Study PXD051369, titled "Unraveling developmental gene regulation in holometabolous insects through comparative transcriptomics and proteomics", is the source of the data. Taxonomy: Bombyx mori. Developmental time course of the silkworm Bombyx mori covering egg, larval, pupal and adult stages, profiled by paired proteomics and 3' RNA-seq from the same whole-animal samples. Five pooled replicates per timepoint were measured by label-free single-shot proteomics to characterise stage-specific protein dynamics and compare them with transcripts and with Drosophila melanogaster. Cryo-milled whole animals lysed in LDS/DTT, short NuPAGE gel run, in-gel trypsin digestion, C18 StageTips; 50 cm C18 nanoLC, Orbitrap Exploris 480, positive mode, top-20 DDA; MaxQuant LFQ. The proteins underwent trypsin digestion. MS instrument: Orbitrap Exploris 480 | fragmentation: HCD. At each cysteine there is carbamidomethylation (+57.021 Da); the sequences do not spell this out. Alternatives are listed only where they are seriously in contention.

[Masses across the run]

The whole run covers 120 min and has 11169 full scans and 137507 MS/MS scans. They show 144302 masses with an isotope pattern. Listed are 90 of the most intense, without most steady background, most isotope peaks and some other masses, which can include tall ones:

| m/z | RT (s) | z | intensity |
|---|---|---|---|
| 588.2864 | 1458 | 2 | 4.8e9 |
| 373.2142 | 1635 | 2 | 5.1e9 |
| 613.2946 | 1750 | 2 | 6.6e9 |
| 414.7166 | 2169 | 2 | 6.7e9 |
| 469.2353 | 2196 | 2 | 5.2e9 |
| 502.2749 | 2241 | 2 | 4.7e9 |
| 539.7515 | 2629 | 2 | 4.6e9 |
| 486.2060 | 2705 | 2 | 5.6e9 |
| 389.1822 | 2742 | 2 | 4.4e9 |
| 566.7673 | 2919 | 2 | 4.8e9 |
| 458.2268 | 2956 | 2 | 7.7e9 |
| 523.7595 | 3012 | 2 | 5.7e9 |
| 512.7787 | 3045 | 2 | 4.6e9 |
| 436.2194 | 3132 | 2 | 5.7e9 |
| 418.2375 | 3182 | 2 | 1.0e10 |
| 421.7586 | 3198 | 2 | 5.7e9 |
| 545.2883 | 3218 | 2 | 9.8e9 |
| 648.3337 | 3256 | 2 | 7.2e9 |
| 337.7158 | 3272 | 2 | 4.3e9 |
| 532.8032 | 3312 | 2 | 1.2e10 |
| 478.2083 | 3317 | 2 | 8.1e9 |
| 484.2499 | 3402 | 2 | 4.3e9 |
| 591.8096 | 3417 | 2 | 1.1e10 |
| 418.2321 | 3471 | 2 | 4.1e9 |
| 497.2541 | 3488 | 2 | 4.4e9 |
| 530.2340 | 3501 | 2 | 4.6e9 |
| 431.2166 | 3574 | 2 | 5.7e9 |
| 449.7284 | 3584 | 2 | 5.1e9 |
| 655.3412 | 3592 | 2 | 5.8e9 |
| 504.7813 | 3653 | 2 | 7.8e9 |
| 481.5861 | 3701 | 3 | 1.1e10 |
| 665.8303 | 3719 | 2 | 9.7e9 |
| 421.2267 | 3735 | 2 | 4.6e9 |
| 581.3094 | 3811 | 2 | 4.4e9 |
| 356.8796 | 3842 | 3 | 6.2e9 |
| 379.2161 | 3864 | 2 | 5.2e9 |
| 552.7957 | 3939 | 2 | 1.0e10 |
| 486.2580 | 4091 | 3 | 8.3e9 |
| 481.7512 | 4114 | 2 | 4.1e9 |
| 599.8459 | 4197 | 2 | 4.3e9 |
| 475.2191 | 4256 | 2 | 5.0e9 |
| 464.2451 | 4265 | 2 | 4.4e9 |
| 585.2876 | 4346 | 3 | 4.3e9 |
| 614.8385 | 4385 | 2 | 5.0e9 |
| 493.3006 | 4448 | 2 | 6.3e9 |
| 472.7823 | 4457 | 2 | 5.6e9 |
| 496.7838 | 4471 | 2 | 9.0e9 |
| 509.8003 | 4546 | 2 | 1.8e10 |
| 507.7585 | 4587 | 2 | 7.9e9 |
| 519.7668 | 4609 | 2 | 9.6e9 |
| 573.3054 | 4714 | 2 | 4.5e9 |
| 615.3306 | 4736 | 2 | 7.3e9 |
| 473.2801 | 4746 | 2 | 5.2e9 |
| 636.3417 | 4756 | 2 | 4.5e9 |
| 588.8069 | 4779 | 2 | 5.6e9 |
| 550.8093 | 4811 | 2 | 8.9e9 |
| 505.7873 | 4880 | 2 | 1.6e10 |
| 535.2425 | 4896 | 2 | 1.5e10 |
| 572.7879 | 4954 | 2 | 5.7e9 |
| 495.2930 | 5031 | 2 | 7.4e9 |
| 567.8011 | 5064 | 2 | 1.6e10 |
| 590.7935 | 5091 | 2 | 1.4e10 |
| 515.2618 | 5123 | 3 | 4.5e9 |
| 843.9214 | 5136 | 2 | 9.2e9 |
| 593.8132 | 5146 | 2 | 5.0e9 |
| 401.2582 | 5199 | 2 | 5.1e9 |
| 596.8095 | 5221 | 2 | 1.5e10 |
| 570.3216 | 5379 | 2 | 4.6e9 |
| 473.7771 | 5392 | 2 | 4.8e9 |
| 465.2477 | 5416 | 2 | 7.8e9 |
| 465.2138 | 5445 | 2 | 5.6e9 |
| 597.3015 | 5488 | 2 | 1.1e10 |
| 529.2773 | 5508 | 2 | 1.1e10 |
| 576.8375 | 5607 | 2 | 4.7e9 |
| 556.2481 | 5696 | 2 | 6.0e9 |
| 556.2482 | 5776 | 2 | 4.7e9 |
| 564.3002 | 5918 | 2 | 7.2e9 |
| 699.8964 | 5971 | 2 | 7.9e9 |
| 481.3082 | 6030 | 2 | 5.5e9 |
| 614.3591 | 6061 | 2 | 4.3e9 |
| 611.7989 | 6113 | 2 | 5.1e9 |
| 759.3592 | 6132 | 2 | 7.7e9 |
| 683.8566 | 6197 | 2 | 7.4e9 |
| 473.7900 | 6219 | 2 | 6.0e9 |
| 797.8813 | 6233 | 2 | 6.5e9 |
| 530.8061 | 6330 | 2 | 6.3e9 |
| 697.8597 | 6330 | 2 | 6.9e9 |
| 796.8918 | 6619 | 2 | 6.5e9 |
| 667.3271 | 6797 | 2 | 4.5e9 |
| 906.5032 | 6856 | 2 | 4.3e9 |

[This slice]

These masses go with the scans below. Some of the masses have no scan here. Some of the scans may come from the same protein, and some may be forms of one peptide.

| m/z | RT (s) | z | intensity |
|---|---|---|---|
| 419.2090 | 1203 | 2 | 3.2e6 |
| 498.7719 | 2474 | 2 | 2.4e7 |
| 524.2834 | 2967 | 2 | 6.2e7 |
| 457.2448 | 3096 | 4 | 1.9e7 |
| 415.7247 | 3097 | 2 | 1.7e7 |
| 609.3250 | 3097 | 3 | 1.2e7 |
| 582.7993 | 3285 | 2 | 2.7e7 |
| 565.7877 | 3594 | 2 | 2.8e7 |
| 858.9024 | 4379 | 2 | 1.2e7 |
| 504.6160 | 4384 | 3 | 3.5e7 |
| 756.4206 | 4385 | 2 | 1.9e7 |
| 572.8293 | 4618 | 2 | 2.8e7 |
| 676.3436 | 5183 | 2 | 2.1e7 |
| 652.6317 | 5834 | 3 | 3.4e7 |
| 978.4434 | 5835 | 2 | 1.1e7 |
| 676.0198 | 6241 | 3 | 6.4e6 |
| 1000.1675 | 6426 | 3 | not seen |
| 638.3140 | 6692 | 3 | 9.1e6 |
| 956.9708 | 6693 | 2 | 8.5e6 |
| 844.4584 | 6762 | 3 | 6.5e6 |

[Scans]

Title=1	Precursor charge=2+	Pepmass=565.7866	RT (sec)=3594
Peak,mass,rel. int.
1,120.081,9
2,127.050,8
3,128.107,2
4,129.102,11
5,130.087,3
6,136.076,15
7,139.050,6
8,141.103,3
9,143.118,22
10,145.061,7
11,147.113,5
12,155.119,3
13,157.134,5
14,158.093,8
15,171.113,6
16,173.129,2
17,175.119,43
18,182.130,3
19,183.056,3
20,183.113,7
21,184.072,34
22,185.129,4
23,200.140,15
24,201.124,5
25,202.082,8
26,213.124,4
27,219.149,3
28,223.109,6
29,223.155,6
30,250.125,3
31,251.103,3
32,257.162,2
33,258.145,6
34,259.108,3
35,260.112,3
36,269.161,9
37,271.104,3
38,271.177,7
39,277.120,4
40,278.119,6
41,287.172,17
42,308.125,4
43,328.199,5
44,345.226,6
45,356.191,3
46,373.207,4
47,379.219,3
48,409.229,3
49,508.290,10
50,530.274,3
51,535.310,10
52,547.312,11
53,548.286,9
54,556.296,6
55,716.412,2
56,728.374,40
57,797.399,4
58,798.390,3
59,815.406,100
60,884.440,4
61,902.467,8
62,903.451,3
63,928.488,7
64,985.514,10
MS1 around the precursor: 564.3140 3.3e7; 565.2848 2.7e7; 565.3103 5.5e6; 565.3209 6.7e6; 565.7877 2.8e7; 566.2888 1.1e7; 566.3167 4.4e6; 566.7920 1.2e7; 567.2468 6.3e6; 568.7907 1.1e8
Candidates:
- GSGLSYGYGIR via the M+1 peak (confidence 0.99)
Identified fragments: 175.119 is y(1)+, 345.226 is y(3)+, 508.290 is y(4)+, 728.374 is y(6)+, 815.406 is y(7)+, 928.488 is y(8)+, 985.514 is y(9)+, 145.061 is b(2)+, 202.082 is b(3)+, 158.093 is y(1)-NH3+, 271.177 is y(2)-NH3+, 328.199 is y(3)-NH3+, 548.286 is y(5)-NH3+, 797.399 is y(7)-H2O+, 127.050 is b(2)-H2O+, 184.072 is b(3)-H2O+, 143.118 is int(GL-CO), 171.113 is int(GL), 173.129 is int(LS-CO), 183.113 is int(LS-H2O), 201.124 is int(LS), 223.109 is int(SY-CO), 251.103 is int(SY), 258.145 is int(SGL), 308.125 is int(SYG), 136.076 is immonium Y

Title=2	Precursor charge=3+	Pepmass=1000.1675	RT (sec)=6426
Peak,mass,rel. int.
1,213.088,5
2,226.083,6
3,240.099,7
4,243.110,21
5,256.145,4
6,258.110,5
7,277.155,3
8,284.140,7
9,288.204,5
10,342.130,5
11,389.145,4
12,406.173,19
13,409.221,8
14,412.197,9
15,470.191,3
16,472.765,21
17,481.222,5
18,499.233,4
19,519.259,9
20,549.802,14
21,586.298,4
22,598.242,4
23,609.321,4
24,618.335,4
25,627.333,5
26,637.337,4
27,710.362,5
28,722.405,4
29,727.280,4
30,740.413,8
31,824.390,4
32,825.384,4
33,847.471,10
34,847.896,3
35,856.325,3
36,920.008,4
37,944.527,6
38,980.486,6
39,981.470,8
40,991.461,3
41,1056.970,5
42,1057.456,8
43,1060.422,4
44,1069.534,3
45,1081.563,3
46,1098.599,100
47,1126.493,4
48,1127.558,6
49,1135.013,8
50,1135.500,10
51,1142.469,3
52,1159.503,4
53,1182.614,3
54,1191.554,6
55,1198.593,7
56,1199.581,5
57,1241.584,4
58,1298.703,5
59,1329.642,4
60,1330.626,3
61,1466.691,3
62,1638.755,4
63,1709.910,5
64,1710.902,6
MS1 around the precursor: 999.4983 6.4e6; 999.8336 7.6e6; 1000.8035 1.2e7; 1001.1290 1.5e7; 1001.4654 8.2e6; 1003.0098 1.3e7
Candidates:
- ETEQQEEWVKPWQSIPGPPIYGELR via the M+2 peak (confidence 0.85)
Identified fragments: 288.204 is y(2)+, 637.337 is y(5)+, 847.471 is y(7)+, 944.527 is y(8)+, 472.765 is y(8)++, 1098.599 is y(10)+, 549.802 is y(10)++, 1298.703 is y(12)+, 1709.910 is y(15)+, 1060.422 is b(8)+, 1159.503 is b(9)+, 1081.563 is y(10)-NH3+, 1182.614 is y(20)-NH3++, 213.088 is b(2)-H2O+, 342.130 is b(3)-H2O+, 470.191 is b(4)-H2O+, 598.242 is b(5)-H2O+, 727.280 is b(6)-H2O+, 856.325 is b(7)-H2O+, 1142.469 is b(9)-NH3+, 240.099 is int(EQ-H2O), 256.145 is int(PW-CO), 258.110 is int(EQ), 277.155 is int(IY), 284.140 is int(PW), 412.197 is int(PWQ), 499.233 is int(PWQS), 1710.902 is y(15)+ iso1

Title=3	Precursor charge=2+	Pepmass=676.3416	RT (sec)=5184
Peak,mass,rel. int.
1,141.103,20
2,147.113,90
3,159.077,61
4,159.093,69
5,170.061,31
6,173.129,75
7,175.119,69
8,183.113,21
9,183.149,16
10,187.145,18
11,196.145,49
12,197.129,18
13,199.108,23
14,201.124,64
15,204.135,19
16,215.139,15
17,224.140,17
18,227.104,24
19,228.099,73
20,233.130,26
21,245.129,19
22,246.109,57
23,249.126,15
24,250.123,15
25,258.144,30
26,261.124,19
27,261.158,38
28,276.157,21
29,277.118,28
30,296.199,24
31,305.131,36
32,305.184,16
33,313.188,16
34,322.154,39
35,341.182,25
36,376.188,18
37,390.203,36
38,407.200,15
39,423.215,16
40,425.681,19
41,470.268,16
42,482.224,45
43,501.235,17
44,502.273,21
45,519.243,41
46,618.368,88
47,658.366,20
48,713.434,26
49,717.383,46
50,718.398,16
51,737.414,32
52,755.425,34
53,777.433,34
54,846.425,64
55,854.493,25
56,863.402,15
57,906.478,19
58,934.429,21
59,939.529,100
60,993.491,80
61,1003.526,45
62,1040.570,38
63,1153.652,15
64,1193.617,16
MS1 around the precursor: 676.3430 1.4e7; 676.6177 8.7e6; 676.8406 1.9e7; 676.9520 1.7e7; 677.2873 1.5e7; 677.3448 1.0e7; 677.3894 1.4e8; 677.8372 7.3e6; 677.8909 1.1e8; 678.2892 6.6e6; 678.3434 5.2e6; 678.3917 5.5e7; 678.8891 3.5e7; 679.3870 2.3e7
Candidates:
- SASLFEVVENEK (confidence 0.99)
Identified fragments: 147.113 is y(1)+, 276.157 is y(2)+, 390.203 is y(3)+, 519.243 is y(4)+, 717.383 is y(6)+, 846.425 is y(7)+, 993.491 is y(8)+, 1193.617 is y(10)+, 159.077 is b(2)+, 246.109 is b(3)+, 258.144 is y(2)-H2O+, 501.235 is y(4)-H2O+, 228.099 is b(3)-H2O+, 341.182 is b(4)-H2O+, 376.188 is int(FEV)

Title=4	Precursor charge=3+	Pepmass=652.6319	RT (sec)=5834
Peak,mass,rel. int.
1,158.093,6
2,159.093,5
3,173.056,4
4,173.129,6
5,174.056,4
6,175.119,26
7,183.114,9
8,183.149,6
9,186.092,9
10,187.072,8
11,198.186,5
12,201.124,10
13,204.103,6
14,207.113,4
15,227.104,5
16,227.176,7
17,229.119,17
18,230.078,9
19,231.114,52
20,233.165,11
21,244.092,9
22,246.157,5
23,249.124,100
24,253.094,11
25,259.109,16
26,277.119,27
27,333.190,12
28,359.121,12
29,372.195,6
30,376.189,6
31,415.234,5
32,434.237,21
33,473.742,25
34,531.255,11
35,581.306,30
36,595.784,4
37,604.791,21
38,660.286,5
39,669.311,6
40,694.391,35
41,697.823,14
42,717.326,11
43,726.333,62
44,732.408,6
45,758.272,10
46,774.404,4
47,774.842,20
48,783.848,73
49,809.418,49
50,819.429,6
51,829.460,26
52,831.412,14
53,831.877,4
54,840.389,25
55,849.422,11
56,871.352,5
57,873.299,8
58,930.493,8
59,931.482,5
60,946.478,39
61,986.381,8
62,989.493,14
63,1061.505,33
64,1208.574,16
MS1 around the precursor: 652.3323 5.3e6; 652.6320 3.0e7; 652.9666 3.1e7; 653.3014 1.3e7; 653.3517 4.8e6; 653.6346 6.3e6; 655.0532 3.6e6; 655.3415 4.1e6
Candidates:
- EFLDGGEFDHDLFTSAR (confidence 0.99)
Identified fragments: 175.119 is y(1)+, 246.157 is y(2)+, 333.190 is y(3)+, 434.237 is y(4)+, 581.306 is y(5)+, 694.391 is y(6)+, 809.418 is y(7)+, 946.478 is y(8)+, 473.742 is y(8)++, 1061.505 is y(9)+, 531.255 is y(9)++, 1208.574 is y(10)+, 604.791 is y(10)++, 669.311 is y(11)++, 697.823 is y(12)++, 726.333 is y(13)++, 783.848 is y(14)++, 840.389 is y(15)++, 277.119 is b(2)+, 158.093 is y(1)-NH3+, 595.784 is y(10)-H2O++, 717.326 is y(13)-H2O++, 774.842 is y(14)-H2O++, 831.877 is y(15)-NH3++, 259.109 is b(2)-H2O+, 372.195 is b(3)-H2O+, 249.124 is a(2)+, 173.056 is int(DG), 187.072 is int(GE), 201.124 is int(LD-CO), 229.119 is int(LD), 230.078 is int(DGG), 244.092 is int(GGE), 253.094 is int(DH), 359.121 is int(DGGE), 376.189 is int(FLD)

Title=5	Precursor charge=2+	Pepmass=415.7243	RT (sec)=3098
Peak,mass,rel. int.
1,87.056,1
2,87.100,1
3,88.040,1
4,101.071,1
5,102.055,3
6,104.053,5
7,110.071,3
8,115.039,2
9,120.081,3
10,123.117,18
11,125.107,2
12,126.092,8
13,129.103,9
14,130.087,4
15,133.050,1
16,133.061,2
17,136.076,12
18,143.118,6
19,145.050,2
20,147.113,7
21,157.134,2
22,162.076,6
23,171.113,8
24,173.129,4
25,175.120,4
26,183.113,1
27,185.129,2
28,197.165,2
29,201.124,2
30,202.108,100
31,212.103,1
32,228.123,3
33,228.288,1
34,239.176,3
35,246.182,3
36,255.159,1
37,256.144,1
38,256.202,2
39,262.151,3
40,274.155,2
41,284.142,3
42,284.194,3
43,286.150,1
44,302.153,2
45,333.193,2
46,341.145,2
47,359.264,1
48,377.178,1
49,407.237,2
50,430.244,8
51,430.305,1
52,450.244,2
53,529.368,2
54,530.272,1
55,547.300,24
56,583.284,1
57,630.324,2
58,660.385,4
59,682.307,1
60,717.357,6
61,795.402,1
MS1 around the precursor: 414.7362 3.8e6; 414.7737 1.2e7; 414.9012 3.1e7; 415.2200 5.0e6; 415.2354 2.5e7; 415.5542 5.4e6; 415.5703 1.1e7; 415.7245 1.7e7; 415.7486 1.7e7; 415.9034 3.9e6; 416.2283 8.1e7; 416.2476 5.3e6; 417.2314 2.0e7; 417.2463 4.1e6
Candidates:
- LSAEPWK (confidence 0.90)
Identified fragments: 147.113 is y(1)+, 333.193 is y(2)+, 430.244 is y(3)+, 630.324 is y(5)+, 717.357 is y(6)+, 201.124 is b(2)+, 129.103 is y(1)-H2O+, 130.087 is y(1)-NH3+, 183.113 is b(2)-H2O+, 173.129 is a(2)+, 102.055 is immonium E

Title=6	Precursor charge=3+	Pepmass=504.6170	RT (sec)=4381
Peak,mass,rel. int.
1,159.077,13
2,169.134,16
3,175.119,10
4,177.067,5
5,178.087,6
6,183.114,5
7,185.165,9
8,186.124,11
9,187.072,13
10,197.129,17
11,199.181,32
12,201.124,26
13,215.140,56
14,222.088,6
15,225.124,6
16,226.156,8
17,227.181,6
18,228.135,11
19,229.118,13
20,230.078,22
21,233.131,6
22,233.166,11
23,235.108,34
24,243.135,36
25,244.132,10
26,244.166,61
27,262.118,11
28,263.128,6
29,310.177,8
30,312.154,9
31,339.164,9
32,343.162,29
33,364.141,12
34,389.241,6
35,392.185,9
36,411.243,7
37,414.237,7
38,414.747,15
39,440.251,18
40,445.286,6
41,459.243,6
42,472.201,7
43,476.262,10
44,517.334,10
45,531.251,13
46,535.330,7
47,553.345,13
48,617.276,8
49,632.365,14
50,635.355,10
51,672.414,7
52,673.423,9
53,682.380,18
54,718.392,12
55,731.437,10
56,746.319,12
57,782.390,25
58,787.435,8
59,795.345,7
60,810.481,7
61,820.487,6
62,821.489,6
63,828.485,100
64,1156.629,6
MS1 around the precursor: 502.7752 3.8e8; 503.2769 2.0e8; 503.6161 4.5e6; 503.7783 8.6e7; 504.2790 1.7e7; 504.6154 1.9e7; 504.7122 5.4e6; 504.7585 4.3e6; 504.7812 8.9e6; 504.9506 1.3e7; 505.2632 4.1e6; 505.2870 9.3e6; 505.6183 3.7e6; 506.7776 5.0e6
Candidates:
- IELDNVPVDKLEK (confidence 0.99)
Identified fragments: 389.241 is y(3)+, 517.334 is y(4)+, 632.365 is y(5)+, 731.437 is y(6)+, 828.485 is y(7)+, 414.747 is y(7)++, 1156.629 is y(10)+, 635.355 is y(11)++, 243.135 is b(2)+, 810.481 is y(7)-H2O+, 225.124 is b(2)-H2O+, 215.140 is a(2)+, 312.154 is int(PVD), 343.162 is int(LDN), 440.251 is int(PVDK), 682.380 is int(PVDKLE)

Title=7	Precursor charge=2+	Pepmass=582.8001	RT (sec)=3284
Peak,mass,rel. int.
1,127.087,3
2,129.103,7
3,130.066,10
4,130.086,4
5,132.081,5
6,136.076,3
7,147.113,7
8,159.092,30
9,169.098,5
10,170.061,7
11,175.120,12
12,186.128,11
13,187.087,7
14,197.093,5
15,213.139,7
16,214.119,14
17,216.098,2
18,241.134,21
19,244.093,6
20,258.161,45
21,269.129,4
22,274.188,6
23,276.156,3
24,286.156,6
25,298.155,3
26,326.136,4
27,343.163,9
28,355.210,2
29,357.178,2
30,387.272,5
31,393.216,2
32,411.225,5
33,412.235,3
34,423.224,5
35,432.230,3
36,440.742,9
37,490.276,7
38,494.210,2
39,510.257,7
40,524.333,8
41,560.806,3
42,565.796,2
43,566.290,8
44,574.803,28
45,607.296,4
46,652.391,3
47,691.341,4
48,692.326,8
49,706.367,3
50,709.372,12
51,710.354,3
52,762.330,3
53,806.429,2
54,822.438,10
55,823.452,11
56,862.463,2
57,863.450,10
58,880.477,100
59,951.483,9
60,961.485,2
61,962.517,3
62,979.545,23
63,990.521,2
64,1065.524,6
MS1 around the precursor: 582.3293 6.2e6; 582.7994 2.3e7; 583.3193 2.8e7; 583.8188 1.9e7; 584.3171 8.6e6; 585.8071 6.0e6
Candidates:
- VNEIQASFEK (confidence 0.99)
Identified fragments: 147.113 is y(1)+, 276.156 is y(2)+, 423.224 is y(3)+, 510.257 is y(4)+, 822.438 is y(7)+, 951.483 is y(8)+, 1065.524 is y(9)+, 214.119 is b(2)+, 343.163 is b(3)+, 129.103 is y(1)-H2O+, 130.086 is y(1)-NH3+, 691.341 is y(6)-H2O+, 692.326 is y(6)-NH3+, 197.093 is b(2)-NH3+, 326.136 is b(3)-NH3+, 566.290 is b(5)-H2O+

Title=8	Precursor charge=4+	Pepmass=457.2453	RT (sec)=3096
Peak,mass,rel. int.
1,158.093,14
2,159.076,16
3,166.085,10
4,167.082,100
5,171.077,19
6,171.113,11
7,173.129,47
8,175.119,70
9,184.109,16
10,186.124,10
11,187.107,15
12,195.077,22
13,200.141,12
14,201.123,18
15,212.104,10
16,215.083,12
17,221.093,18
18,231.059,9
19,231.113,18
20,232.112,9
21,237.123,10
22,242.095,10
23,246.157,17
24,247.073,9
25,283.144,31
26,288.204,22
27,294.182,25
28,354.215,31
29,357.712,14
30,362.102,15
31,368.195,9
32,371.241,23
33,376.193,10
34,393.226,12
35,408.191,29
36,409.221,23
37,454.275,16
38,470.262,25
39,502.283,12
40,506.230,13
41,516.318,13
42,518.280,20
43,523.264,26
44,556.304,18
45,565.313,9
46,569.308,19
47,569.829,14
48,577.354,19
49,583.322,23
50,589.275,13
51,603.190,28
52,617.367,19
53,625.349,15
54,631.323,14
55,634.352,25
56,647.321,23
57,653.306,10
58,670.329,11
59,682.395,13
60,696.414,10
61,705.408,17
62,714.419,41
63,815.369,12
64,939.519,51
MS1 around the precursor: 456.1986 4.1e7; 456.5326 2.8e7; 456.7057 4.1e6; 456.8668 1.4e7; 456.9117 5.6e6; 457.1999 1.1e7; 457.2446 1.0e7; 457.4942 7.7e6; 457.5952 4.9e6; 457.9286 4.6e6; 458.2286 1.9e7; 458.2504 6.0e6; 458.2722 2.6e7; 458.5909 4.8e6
Candidates:
- ESAASLEAKPHQAIAFR (confidence 0.90)
Identified fragments: 175.119 is y(1)+, 393.226 is y(3)+, 705.408 is y(6)+, 939.519 is y(8)+, 470.262 is y(8)++, 569.829 is y(10)++, 634.352 is y(11)++, 158.093 is y(1)-NH3+, 625.349 is y(11)-H2O++

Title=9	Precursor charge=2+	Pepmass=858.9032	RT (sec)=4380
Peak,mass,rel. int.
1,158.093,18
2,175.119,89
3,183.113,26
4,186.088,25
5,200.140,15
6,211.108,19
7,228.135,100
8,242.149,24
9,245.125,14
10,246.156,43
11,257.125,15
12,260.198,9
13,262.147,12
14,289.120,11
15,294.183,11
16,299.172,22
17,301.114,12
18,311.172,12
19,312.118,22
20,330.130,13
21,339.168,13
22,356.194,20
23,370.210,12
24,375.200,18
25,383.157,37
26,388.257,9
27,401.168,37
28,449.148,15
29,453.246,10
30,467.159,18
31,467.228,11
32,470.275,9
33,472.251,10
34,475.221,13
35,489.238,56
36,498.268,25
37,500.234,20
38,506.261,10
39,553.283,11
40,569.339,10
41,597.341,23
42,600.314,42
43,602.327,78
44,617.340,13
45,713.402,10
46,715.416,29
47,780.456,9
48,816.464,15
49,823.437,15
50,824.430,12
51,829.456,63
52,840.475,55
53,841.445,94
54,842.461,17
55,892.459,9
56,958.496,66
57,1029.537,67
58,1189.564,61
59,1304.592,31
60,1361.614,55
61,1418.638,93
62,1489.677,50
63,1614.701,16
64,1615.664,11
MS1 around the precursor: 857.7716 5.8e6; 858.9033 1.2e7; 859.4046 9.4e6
Candidates:
- LNAGGDCAENILNEAR (confidence 0.99)
Identified fragments: 175.119 is y(1)+, 246.156 is y(2)+, 375.200 is y(3)+, 489.238 is y(4)+, 602.327 is y(5)+, 715.416 is y(6)+, 829.456 is y(7)+, 958.496 is y(8)+, 1029.537 is y(9)+, 1189.564 is y(10)+, 1304.592 is y(11)+, 1361.614 is y(12)+, 1418.638 is y(13)+, 1489.677 is y(14)+, 228.135 is b(2)+, 299.172 is b(3)+, 356.194 is b(4)+, 158.093 is y(1)-NH3+, 506.261 is y(9)-H2O++, 211.108 is b(2)-NH3+, 339.168 is b(4)-NH3+, 200.140 is a(2)+, 186.088 is int(NA), 301.114 is int(AGGD)

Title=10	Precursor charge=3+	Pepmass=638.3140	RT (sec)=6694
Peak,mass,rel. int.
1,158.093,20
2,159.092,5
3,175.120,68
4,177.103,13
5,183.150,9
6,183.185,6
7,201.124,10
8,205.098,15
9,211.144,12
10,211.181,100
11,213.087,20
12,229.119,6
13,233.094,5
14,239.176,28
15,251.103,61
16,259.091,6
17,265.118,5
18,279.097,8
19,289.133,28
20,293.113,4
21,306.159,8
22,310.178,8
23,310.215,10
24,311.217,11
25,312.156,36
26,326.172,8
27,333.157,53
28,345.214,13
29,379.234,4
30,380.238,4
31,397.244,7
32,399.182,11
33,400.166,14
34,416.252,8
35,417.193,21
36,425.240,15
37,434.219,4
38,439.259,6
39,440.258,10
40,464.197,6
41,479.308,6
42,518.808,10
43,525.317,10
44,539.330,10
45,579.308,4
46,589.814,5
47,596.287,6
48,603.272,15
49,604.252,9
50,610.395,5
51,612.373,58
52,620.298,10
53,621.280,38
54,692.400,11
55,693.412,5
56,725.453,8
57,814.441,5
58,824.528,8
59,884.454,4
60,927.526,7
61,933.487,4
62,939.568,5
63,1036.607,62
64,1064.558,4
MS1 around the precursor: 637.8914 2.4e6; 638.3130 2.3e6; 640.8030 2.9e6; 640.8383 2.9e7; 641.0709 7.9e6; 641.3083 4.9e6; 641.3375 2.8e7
Candidates:
- DYEEVVNHLYEVLYK (confidence 0.90)
Identified fragments: 310.178 is y(2)+, 814.441 is y(6)+, 927.526 is y(7)+, 1064.558 is y(8)+, 589.814 is y(9)++, 279.097 is b(2)+, 251.103 is a(2)+

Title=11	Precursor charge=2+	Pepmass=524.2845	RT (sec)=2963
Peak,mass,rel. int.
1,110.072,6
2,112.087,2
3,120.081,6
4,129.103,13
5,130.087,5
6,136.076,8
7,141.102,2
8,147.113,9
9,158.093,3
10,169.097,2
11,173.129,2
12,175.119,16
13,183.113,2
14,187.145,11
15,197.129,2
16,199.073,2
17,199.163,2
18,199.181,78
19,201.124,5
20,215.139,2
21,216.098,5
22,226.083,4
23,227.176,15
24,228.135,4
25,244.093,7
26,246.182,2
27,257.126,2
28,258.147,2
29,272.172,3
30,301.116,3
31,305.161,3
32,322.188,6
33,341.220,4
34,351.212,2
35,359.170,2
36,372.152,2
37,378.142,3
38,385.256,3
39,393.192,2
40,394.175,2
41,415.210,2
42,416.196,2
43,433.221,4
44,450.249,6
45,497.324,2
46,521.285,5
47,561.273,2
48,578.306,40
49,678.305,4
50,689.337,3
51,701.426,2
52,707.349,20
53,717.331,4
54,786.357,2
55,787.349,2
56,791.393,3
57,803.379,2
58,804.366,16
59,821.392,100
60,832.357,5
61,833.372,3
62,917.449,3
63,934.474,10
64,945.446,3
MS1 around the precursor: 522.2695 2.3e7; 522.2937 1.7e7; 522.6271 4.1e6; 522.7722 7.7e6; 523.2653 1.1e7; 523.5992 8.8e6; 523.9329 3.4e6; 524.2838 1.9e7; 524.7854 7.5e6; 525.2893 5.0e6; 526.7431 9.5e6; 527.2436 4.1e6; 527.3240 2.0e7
Candidates:
- LINEGAQFR (confidence 0.99)
Identified fragments: 175.119 is y(1)+, 322.188 is y(2)+, 450.249 is y(3)+, 521.285 is y(4)+, 578.306 is y(5)+, 707.349 is y(6)+, 821.392 is y(7)+, 934.474 is y(8)+, 227.176 is b(2)+, 341.220 is b(3)+, 158.093 is y(1)-NH3+, 305.161 is y(2)-NH3+, 433.221 is y(3)-NH3+, 689.337 is y(6)-H2O+, 803.379 is y(7)-H2O+, 804.366 is y(7)-NH3+, 917.449 is y(8)-NH3+, 199.181 is a(2)+, 216.098 is int(NE-CO), 226.083 is int(NE-H2O), 228.135 is int(IN), 244.093 is int(NE), 257.126 is int(GAQ), 301.116 is int(NEG), 372.152 is int(NEGA), 112.087 is immonium R-NH3, 120.081 is immonium F

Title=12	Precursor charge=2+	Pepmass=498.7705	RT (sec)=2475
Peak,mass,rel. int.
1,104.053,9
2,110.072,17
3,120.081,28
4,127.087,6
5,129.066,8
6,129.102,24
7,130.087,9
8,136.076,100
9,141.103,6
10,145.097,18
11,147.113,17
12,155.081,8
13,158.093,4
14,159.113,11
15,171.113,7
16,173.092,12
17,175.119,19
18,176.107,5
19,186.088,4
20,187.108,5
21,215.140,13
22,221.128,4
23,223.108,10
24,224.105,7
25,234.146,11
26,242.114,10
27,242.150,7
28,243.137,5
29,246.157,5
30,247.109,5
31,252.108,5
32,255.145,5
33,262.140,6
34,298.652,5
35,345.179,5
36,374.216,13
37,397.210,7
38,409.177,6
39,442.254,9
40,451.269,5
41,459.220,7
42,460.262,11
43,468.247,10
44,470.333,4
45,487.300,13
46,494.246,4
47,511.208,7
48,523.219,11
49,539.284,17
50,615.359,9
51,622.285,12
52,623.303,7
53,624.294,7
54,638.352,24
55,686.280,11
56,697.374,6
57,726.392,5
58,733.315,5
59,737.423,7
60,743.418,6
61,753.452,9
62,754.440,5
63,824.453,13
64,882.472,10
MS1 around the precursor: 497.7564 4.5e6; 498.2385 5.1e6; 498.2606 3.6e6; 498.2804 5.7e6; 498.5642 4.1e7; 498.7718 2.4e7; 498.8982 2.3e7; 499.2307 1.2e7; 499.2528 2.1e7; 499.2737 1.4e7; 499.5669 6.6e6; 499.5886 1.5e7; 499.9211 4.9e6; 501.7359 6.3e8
Candidates:
- ATSVVAAYSK (confidence 0.99)
Identified fragments: 147.113 is y(1)+, 234.146 is y(2)+, 397.210 is y(3)+, 468.247 is y(4)+, 539.284 is y(5)+, 638.352 is y(6)+, 737.423 is y(7)+, 824.453 is y(8)+, 173.092 is b(2)+, 129.102 is y(1)-H2O+, 130.087 is y(1)-NH3+, 155.081 is b(2)-H2O+, 242.114 is b(3)-H2O+, 145.097 is a(2)+, 242.150 is int(VAA), 136.076 is immonium Y
Probable second peptide in the scan: KMLSYGQYNM(ox)DK [z=3] - 262.140 is y(2)+, 409.177 is y(3)+, 460.262 is b(4)+, 523.219 is y(4)+, 686.280 is y(5)+

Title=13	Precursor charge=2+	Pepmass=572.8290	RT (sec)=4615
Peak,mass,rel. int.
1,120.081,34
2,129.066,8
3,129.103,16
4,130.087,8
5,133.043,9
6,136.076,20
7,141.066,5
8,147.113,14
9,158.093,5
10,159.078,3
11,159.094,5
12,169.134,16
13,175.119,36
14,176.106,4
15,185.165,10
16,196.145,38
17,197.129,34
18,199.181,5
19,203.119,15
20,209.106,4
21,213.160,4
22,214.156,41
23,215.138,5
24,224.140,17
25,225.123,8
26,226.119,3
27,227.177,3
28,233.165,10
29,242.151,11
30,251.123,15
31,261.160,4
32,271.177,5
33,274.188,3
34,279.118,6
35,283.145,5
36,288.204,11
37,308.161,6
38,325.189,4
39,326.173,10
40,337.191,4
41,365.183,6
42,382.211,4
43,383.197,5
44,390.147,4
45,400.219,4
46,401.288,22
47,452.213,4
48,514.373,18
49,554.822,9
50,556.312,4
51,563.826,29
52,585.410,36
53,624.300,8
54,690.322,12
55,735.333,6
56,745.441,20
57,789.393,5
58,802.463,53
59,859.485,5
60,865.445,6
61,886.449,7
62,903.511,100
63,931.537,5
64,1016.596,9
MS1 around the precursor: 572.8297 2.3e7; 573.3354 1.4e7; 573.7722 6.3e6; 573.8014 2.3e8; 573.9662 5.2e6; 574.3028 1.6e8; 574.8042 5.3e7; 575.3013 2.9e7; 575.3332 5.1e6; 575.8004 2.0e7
Candidates:
- QLTGCAILLR (confidence 0.99)
Identified fragments: 175.119 is y(1)+, 288.204 is y(2)+, 401.288 is y(3)+, 514.373 is y(4)+, 585.410 is y(5)+, 745.441 is y(6)+, 802.463 is y(7)+, 903.511 is y(8)+, 1016.596 is y(9)+, 242.151 is b(2)+, 400.219 is b(4)+, 158.093 is y(1)-NH3+, 271.177 is y(2)-NH3+, 224.140 is b(2)-H2O+, 225.123 is b(2)-NH3+, 325.189 is b(3)-H2O+, 326.173 is b(3)-NH3+, 382.211 is b(4)-H2O+, 383.197 is b(4)-NH3+, 214.156 is a(2)+, 563.826 is precursor-H2O++, 141.066 is int(TG-H2O), 159.078 is int(TG), 197.129 is int(LT-H2O), 199.181 is int(IL-CO), 215.138 is int(LT), 227.177 is int(IL), 390.147 is int(TGCA), 133.043 is immonium C(cam)

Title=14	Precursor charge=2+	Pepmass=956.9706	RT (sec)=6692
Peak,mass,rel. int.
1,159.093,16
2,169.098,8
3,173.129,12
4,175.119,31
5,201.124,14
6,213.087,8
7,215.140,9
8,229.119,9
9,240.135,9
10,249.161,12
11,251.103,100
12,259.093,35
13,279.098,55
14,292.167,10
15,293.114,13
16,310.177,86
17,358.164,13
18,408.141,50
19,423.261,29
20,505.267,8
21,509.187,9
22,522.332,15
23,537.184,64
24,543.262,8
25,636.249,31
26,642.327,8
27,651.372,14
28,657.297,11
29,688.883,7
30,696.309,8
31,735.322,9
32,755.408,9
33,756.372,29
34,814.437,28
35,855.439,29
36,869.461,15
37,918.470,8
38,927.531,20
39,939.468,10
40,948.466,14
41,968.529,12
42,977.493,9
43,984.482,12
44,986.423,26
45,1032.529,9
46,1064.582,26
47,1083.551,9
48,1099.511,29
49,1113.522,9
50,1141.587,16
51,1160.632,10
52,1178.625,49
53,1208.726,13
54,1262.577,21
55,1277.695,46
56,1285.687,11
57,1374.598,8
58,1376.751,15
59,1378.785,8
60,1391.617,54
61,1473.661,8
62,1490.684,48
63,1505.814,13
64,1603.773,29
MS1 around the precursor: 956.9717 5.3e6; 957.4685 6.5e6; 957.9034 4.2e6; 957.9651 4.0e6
Same neutral mass as scan 10, in a different charge state and at about the same time. Shared peaks include that scan's b(2)+, y(2)+ and y(6)+.
Candidates:
- DYEEVVNHLYEVLYK (confidence 0.99)
Identified fragments: 310.177 is y(2)+, 423.261 is y(3)+, 522.332 is y(4)+, 651.372 is y(5)+, 814.437 is y(6)+, 1064.582 is y(8)+, 1178.625 is y(9)+, 1277.695 is y(10)+, 1376.751 is y(11)+, 688.883 is y(11)++, 1505.814 is y(12)+, 279.098 is b(2)+, 408.141 is b(3)+, 537.184 is b(4)+, 636.249 is b(5)+, 735.322 is b(6)+, 986.423 is b(8)+, 1099.511 is b(9)+, 1262.577 is b(10)+, 1391.617 is b(11)+, 696.309 is b(11)++, 1490.684 is b(12)+, 1603.773 is b(13)+, 292.167 is y(2)-H2O+, 1374.598 is b(11)-NH3+, 1473.661 is b(12)-NH3+, 251.103 is a(2)+, 509.187 is a(4)+, 948.466 is precursor-NH3++, 201.124 is int(EV-CO), 229.119 is int(EV), 259.093 is int(EE), 293.114 is int(YE), 358.164 is int(EEV), 505.267 is int(LYEV), 543.262 is int(HLYE)

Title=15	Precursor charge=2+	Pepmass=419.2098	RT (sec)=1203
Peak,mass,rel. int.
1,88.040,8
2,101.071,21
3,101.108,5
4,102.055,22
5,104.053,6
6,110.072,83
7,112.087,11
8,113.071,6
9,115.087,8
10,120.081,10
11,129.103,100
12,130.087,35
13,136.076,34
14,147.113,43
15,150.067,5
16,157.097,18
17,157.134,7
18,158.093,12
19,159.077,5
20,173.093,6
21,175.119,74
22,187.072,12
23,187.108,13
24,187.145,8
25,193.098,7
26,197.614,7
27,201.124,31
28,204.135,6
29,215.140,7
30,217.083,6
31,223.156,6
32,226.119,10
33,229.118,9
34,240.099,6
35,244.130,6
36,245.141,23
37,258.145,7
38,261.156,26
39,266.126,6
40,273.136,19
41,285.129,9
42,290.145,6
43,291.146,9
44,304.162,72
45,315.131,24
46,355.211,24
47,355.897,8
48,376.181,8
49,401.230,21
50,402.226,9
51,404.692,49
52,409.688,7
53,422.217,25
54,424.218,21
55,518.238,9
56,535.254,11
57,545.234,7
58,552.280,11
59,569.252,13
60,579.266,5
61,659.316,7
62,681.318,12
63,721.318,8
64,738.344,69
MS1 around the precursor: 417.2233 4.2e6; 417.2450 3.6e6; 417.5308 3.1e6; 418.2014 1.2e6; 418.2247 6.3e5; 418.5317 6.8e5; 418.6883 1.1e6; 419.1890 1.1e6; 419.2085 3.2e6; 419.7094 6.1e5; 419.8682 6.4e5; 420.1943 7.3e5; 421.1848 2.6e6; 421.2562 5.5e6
Candidates:
- VGEQYNK (confidence 0.99)
Identified fragments: 147.113 is y(1)+, 261.156 is y(2)+, 424.218 is y(3)+, 552.280 is y(4)+, 681.318 is y(5)+, 738.344 is y(6)+, 157.097 is b(2)+, 130.087 is y(1)-NH3+, 244.130 is y(2)-NH3+, 535.254 is y(4)-NH3+, 721.318 is y(6)-NH3+, 129.103 is a(2)+, 258.145 is a(3)+, 315.131 is int(GEQ), 101.071 is immonium Q, 101.108 is immonium K, 102.055 is immonium E, 136.076 is immonium Y

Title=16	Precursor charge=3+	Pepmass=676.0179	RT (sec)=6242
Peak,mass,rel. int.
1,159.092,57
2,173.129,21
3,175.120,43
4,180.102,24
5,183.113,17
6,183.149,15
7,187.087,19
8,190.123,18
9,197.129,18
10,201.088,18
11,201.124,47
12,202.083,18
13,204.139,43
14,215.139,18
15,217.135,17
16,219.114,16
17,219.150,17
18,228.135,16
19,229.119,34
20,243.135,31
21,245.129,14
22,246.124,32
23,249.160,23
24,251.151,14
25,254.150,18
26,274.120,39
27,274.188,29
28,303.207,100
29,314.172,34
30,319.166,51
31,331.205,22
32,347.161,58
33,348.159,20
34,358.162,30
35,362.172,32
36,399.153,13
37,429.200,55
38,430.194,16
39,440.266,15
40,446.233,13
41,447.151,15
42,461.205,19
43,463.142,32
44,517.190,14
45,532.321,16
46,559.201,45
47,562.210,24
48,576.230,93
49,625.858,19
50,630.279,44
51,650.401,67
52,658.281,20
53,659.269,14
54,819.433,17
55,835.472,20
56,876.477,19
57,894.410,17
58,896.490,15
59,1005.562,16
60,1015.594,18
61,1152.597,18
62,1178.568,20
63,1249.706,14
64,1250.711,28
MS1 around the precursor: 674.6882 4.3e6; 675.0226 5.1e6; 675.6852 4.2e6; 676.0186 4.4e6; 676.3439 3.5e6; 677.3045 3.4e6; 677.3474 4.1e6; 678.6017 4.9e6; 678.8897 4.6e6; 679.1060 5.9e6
Candidates:
- SWLPLHLNGLAECPVYR via the M+1 peak (confidence 0.25)
Identified fragments: 175.120 is y(1)+, 894.410 is y(7)+, 1178.568 is y(10)+, 876.477 is y(15)++, 274.120 is b(2)+, 246.124 is a(2)+, 159.092 is immonium W

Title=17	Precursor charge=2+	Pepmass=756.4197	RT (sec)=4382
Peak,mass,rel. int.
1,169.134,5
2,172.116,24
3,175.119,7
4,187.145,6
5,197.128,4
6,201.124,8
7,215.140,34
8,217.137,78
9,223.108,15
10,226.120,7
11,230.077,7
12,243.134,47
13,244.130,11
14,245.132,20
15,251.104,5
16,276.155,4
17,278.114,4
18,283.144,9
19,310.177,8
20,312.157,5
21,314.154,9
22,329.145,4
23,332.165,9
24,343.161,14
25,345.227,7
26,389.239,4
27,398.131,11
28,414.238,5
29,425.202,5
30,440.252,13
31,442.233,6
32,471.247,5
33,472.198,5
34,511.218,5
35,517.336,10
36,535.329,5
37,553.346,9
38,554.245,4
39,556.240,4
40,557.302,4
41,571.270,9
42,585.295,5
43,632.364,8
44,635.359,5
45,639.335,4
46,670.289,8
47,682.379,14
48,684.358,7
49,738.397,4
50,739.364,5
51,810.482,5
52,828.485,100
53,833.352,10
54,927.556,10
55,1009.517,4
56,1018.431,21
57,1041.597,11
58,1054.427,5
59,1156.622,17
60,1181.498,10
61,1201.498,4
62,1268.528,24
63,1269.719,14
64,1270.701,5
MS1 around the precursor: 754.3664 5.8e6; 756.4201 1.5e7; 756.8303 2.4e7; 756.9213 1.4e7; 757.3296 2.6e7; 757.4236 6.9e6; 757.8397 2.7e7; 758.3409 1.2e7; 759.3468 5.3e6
Same neutral mass as scan 6, at another charge and at about the same time. The peaks in common include scan 6's b(2)+, y(3)+, y(4)+, y(5)+, y(7)+, y(10)+ and y(11)++.
Candidates:
- IELDNVPVDKLEK (confidence 0.99)
Identified fragments: 276.155 is y(2)+, 389.239 is y(3)+, 517.336 is y(4)+, 632.364 is y(5)+, 828.485 is y(7)+, 927.556 is y(8)+, 1041.597 is y(9)+, 1156.622 is y(10)+, 1269.719 is y(11)+, 635.359 is y(11)++, 243.134 is b(2)+, 471.247 is b(4)+, 585.295 is b(5)+, 684.358 is b(6)+, 810.482 is y(7)-H2O+, 215.140 is a(2)+, 312.157 is int(PVD), 329.145 is int(DNV), 343.161 is int(LDN), 440.252 is int(PVDK), 442.233 is int(LDNV), 682.379 is int(PVDKLE)

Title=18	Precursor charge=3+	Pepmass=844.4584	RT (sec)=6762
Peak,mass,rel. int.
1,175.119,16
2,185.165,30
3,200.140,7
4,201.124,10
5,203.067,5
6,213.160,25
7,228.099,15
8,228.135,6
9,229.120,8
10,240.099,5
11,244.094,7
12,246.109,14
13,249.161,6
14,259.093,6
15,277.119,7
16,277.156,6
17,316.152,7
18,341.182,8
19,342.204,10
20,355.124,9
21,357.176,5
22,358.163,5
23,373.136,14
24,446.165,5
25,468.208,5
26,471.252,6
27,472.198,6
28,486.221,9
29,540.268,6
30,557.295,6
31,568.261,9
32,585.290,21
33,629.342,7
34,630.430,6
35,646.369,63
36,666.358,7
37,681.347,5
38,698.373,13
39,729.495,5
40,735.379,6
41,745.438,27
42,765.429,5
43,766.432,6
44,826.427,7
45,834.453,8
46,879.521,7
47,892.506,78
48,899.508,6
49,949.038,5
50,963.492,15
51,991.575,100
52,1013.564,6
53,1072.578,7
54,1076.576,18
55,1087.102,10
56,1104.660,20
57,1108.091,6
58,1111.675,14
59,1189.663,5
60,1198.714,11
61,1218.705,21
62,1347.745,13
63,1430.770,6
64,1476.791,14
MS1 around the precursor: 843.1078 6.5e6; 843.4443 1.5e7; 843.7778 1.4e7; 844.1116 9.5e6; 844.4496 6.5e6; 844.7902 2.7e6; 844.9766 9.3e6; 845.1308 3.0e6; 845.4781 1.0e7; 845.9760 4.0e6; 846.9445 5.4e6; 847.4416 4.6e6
Candidates:
- SASLFEVVENEKSPADVVGLSLLK (confidence 0.90)
Identified fragments: 630.430 is y(6)+, 729.495 is y(7)+, 1111.675 is y(11)+, 1198.714 is y(12)+, 899.508 is y(17)++, 949.038 is y(18)++, 1013.564 is y(19)++, 1087.102 is y(20)++, 246.109 is b(3)+, 228.099 is b(3)-H2O+, 341.182 is b(4)-H2O+
Probable second peptide in the scan: IVEENIVFVPLNFR [z=2] - 175.119 is y(1)+, 213.160 is b(2)+, 342.204 is b(3)+, 471.252 is b(4)+, 585.290 is b(5)+, 646.369 is y(5)+, 698.373 is b(6)+, 745.438 is y(6)+, 892.506 is y(7)+, 991.575 is y(8)+, 1104.660 is y(9)+, 1218.705 is y(10)+, 1347.745 is y(11)+, 1476.791 is y(12)+

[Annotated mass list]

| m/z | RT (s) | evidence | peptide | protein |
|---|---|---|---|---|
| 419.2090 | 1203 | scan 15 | VGEQYNK | Presequence protease, mitochondrial (A0A8R2AIX7) |
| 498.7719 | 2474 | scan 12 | ATSVVAAYSK | Presequence protease, mitochondrial (A0A8R2AIX7) |
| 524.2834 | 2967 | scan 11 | LINEGAQFR | Presequence protease, mitochondrial (A0A8R2AIX7) |
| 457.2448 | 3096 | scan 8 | ESAASLEAKPHQAIAFR | Presequence protease, mitochondrial (A0A8R2AIX7) |
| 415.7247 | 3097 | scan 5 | LSAEPWK | Presequence protease, mitochondrial (A0A8R2AIX7) |
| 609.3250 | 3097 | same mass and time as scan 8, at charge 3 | ESAASLEAKPHQAIAFR | Presequence protease, mitochondrial (A0A8R2AIX7) |
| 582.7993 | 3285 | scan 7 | VNEIQASFEK | Presequence protease, mitochondrial (A0A8R2AIX7) |
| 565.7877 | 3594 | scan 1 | GSGLSYGYGIR via the M+1 peak | Presequence protease, mitochondrial (A0A8R2AIX7) |
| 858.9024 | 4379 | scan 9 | LNAGGDCAENILNEAR | Presequence protease, mitochondrial (A0A8R2AIX7) |
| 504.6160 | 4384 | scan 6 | IELDNVPVDKLEK | Presequence protease, mitochondrial (A0A8R2AIX7) |
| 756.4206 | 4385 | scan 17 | IELDNVPVDKLEK | Presequence protease, mitochondrial (A0A8R2AIX7) |
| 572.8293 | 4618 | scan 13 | QLTGCAILLR | Presequence protease, mitochondrial (A0A8R2AIX7) |
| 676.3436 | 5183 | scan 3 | SASLFEVVENEK | Presequence protease, mitochondrial (A0A8R2AIX7) |
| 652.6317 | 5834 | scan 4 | EFLDGGEFDHDLFTSAR | Presequence protease, mitochondrial (A0A8R2AIX7) |
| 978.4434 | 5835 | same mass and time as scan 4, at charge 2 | EFLDGGEFDHDLFTSAR | Presequence protease, mitochondrial (A0A8R2AIX7) |
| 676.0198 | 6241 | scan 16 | SWLPLHLNGLAECPVYR via the M+1 peak (only a guess) | Presequence protease, mitochondrial (A0A8R2AIX7), if the peptide is right |
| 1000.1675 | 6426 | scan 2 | ETEQQEEWVKPWQSIPGPPIYGELR via the M+2 peak | Presequence protease, mitochondrial (A0A8R2AIX7) |
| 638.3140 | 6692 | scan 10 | DYEEVVNHLYEVLYK | Presequence protease, mitochondrial (A0A8R2AIX7) |
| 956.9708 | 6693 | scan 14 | DYEEVVNHLYEVLYK | Presequence protease, mitochondrial (A0A8R2AIX7) |
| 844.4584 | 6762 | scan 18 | SASLFEVVENEKSPADVVGLSLLK | Presequence protease, mitochondrial (A0A8R2AIX7) |

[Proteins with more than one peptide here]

- Scans 1, 2, 3, 4, 5, 6, 7, 8, 9, 10, 11, 12, 13, 14, 15, 17 and 18: 15 peptides of Presequence protease, mitochondrial (A0A8R2AIX7). These scans cover residues 239-263, 293-302, 341-353, 387-403, 641-655, 670-678, 719-734, 757-763, 842-852, 867-876, 883-923, 928-934 and 976-985 of its 1003 residues. Scan 16 may belong here too.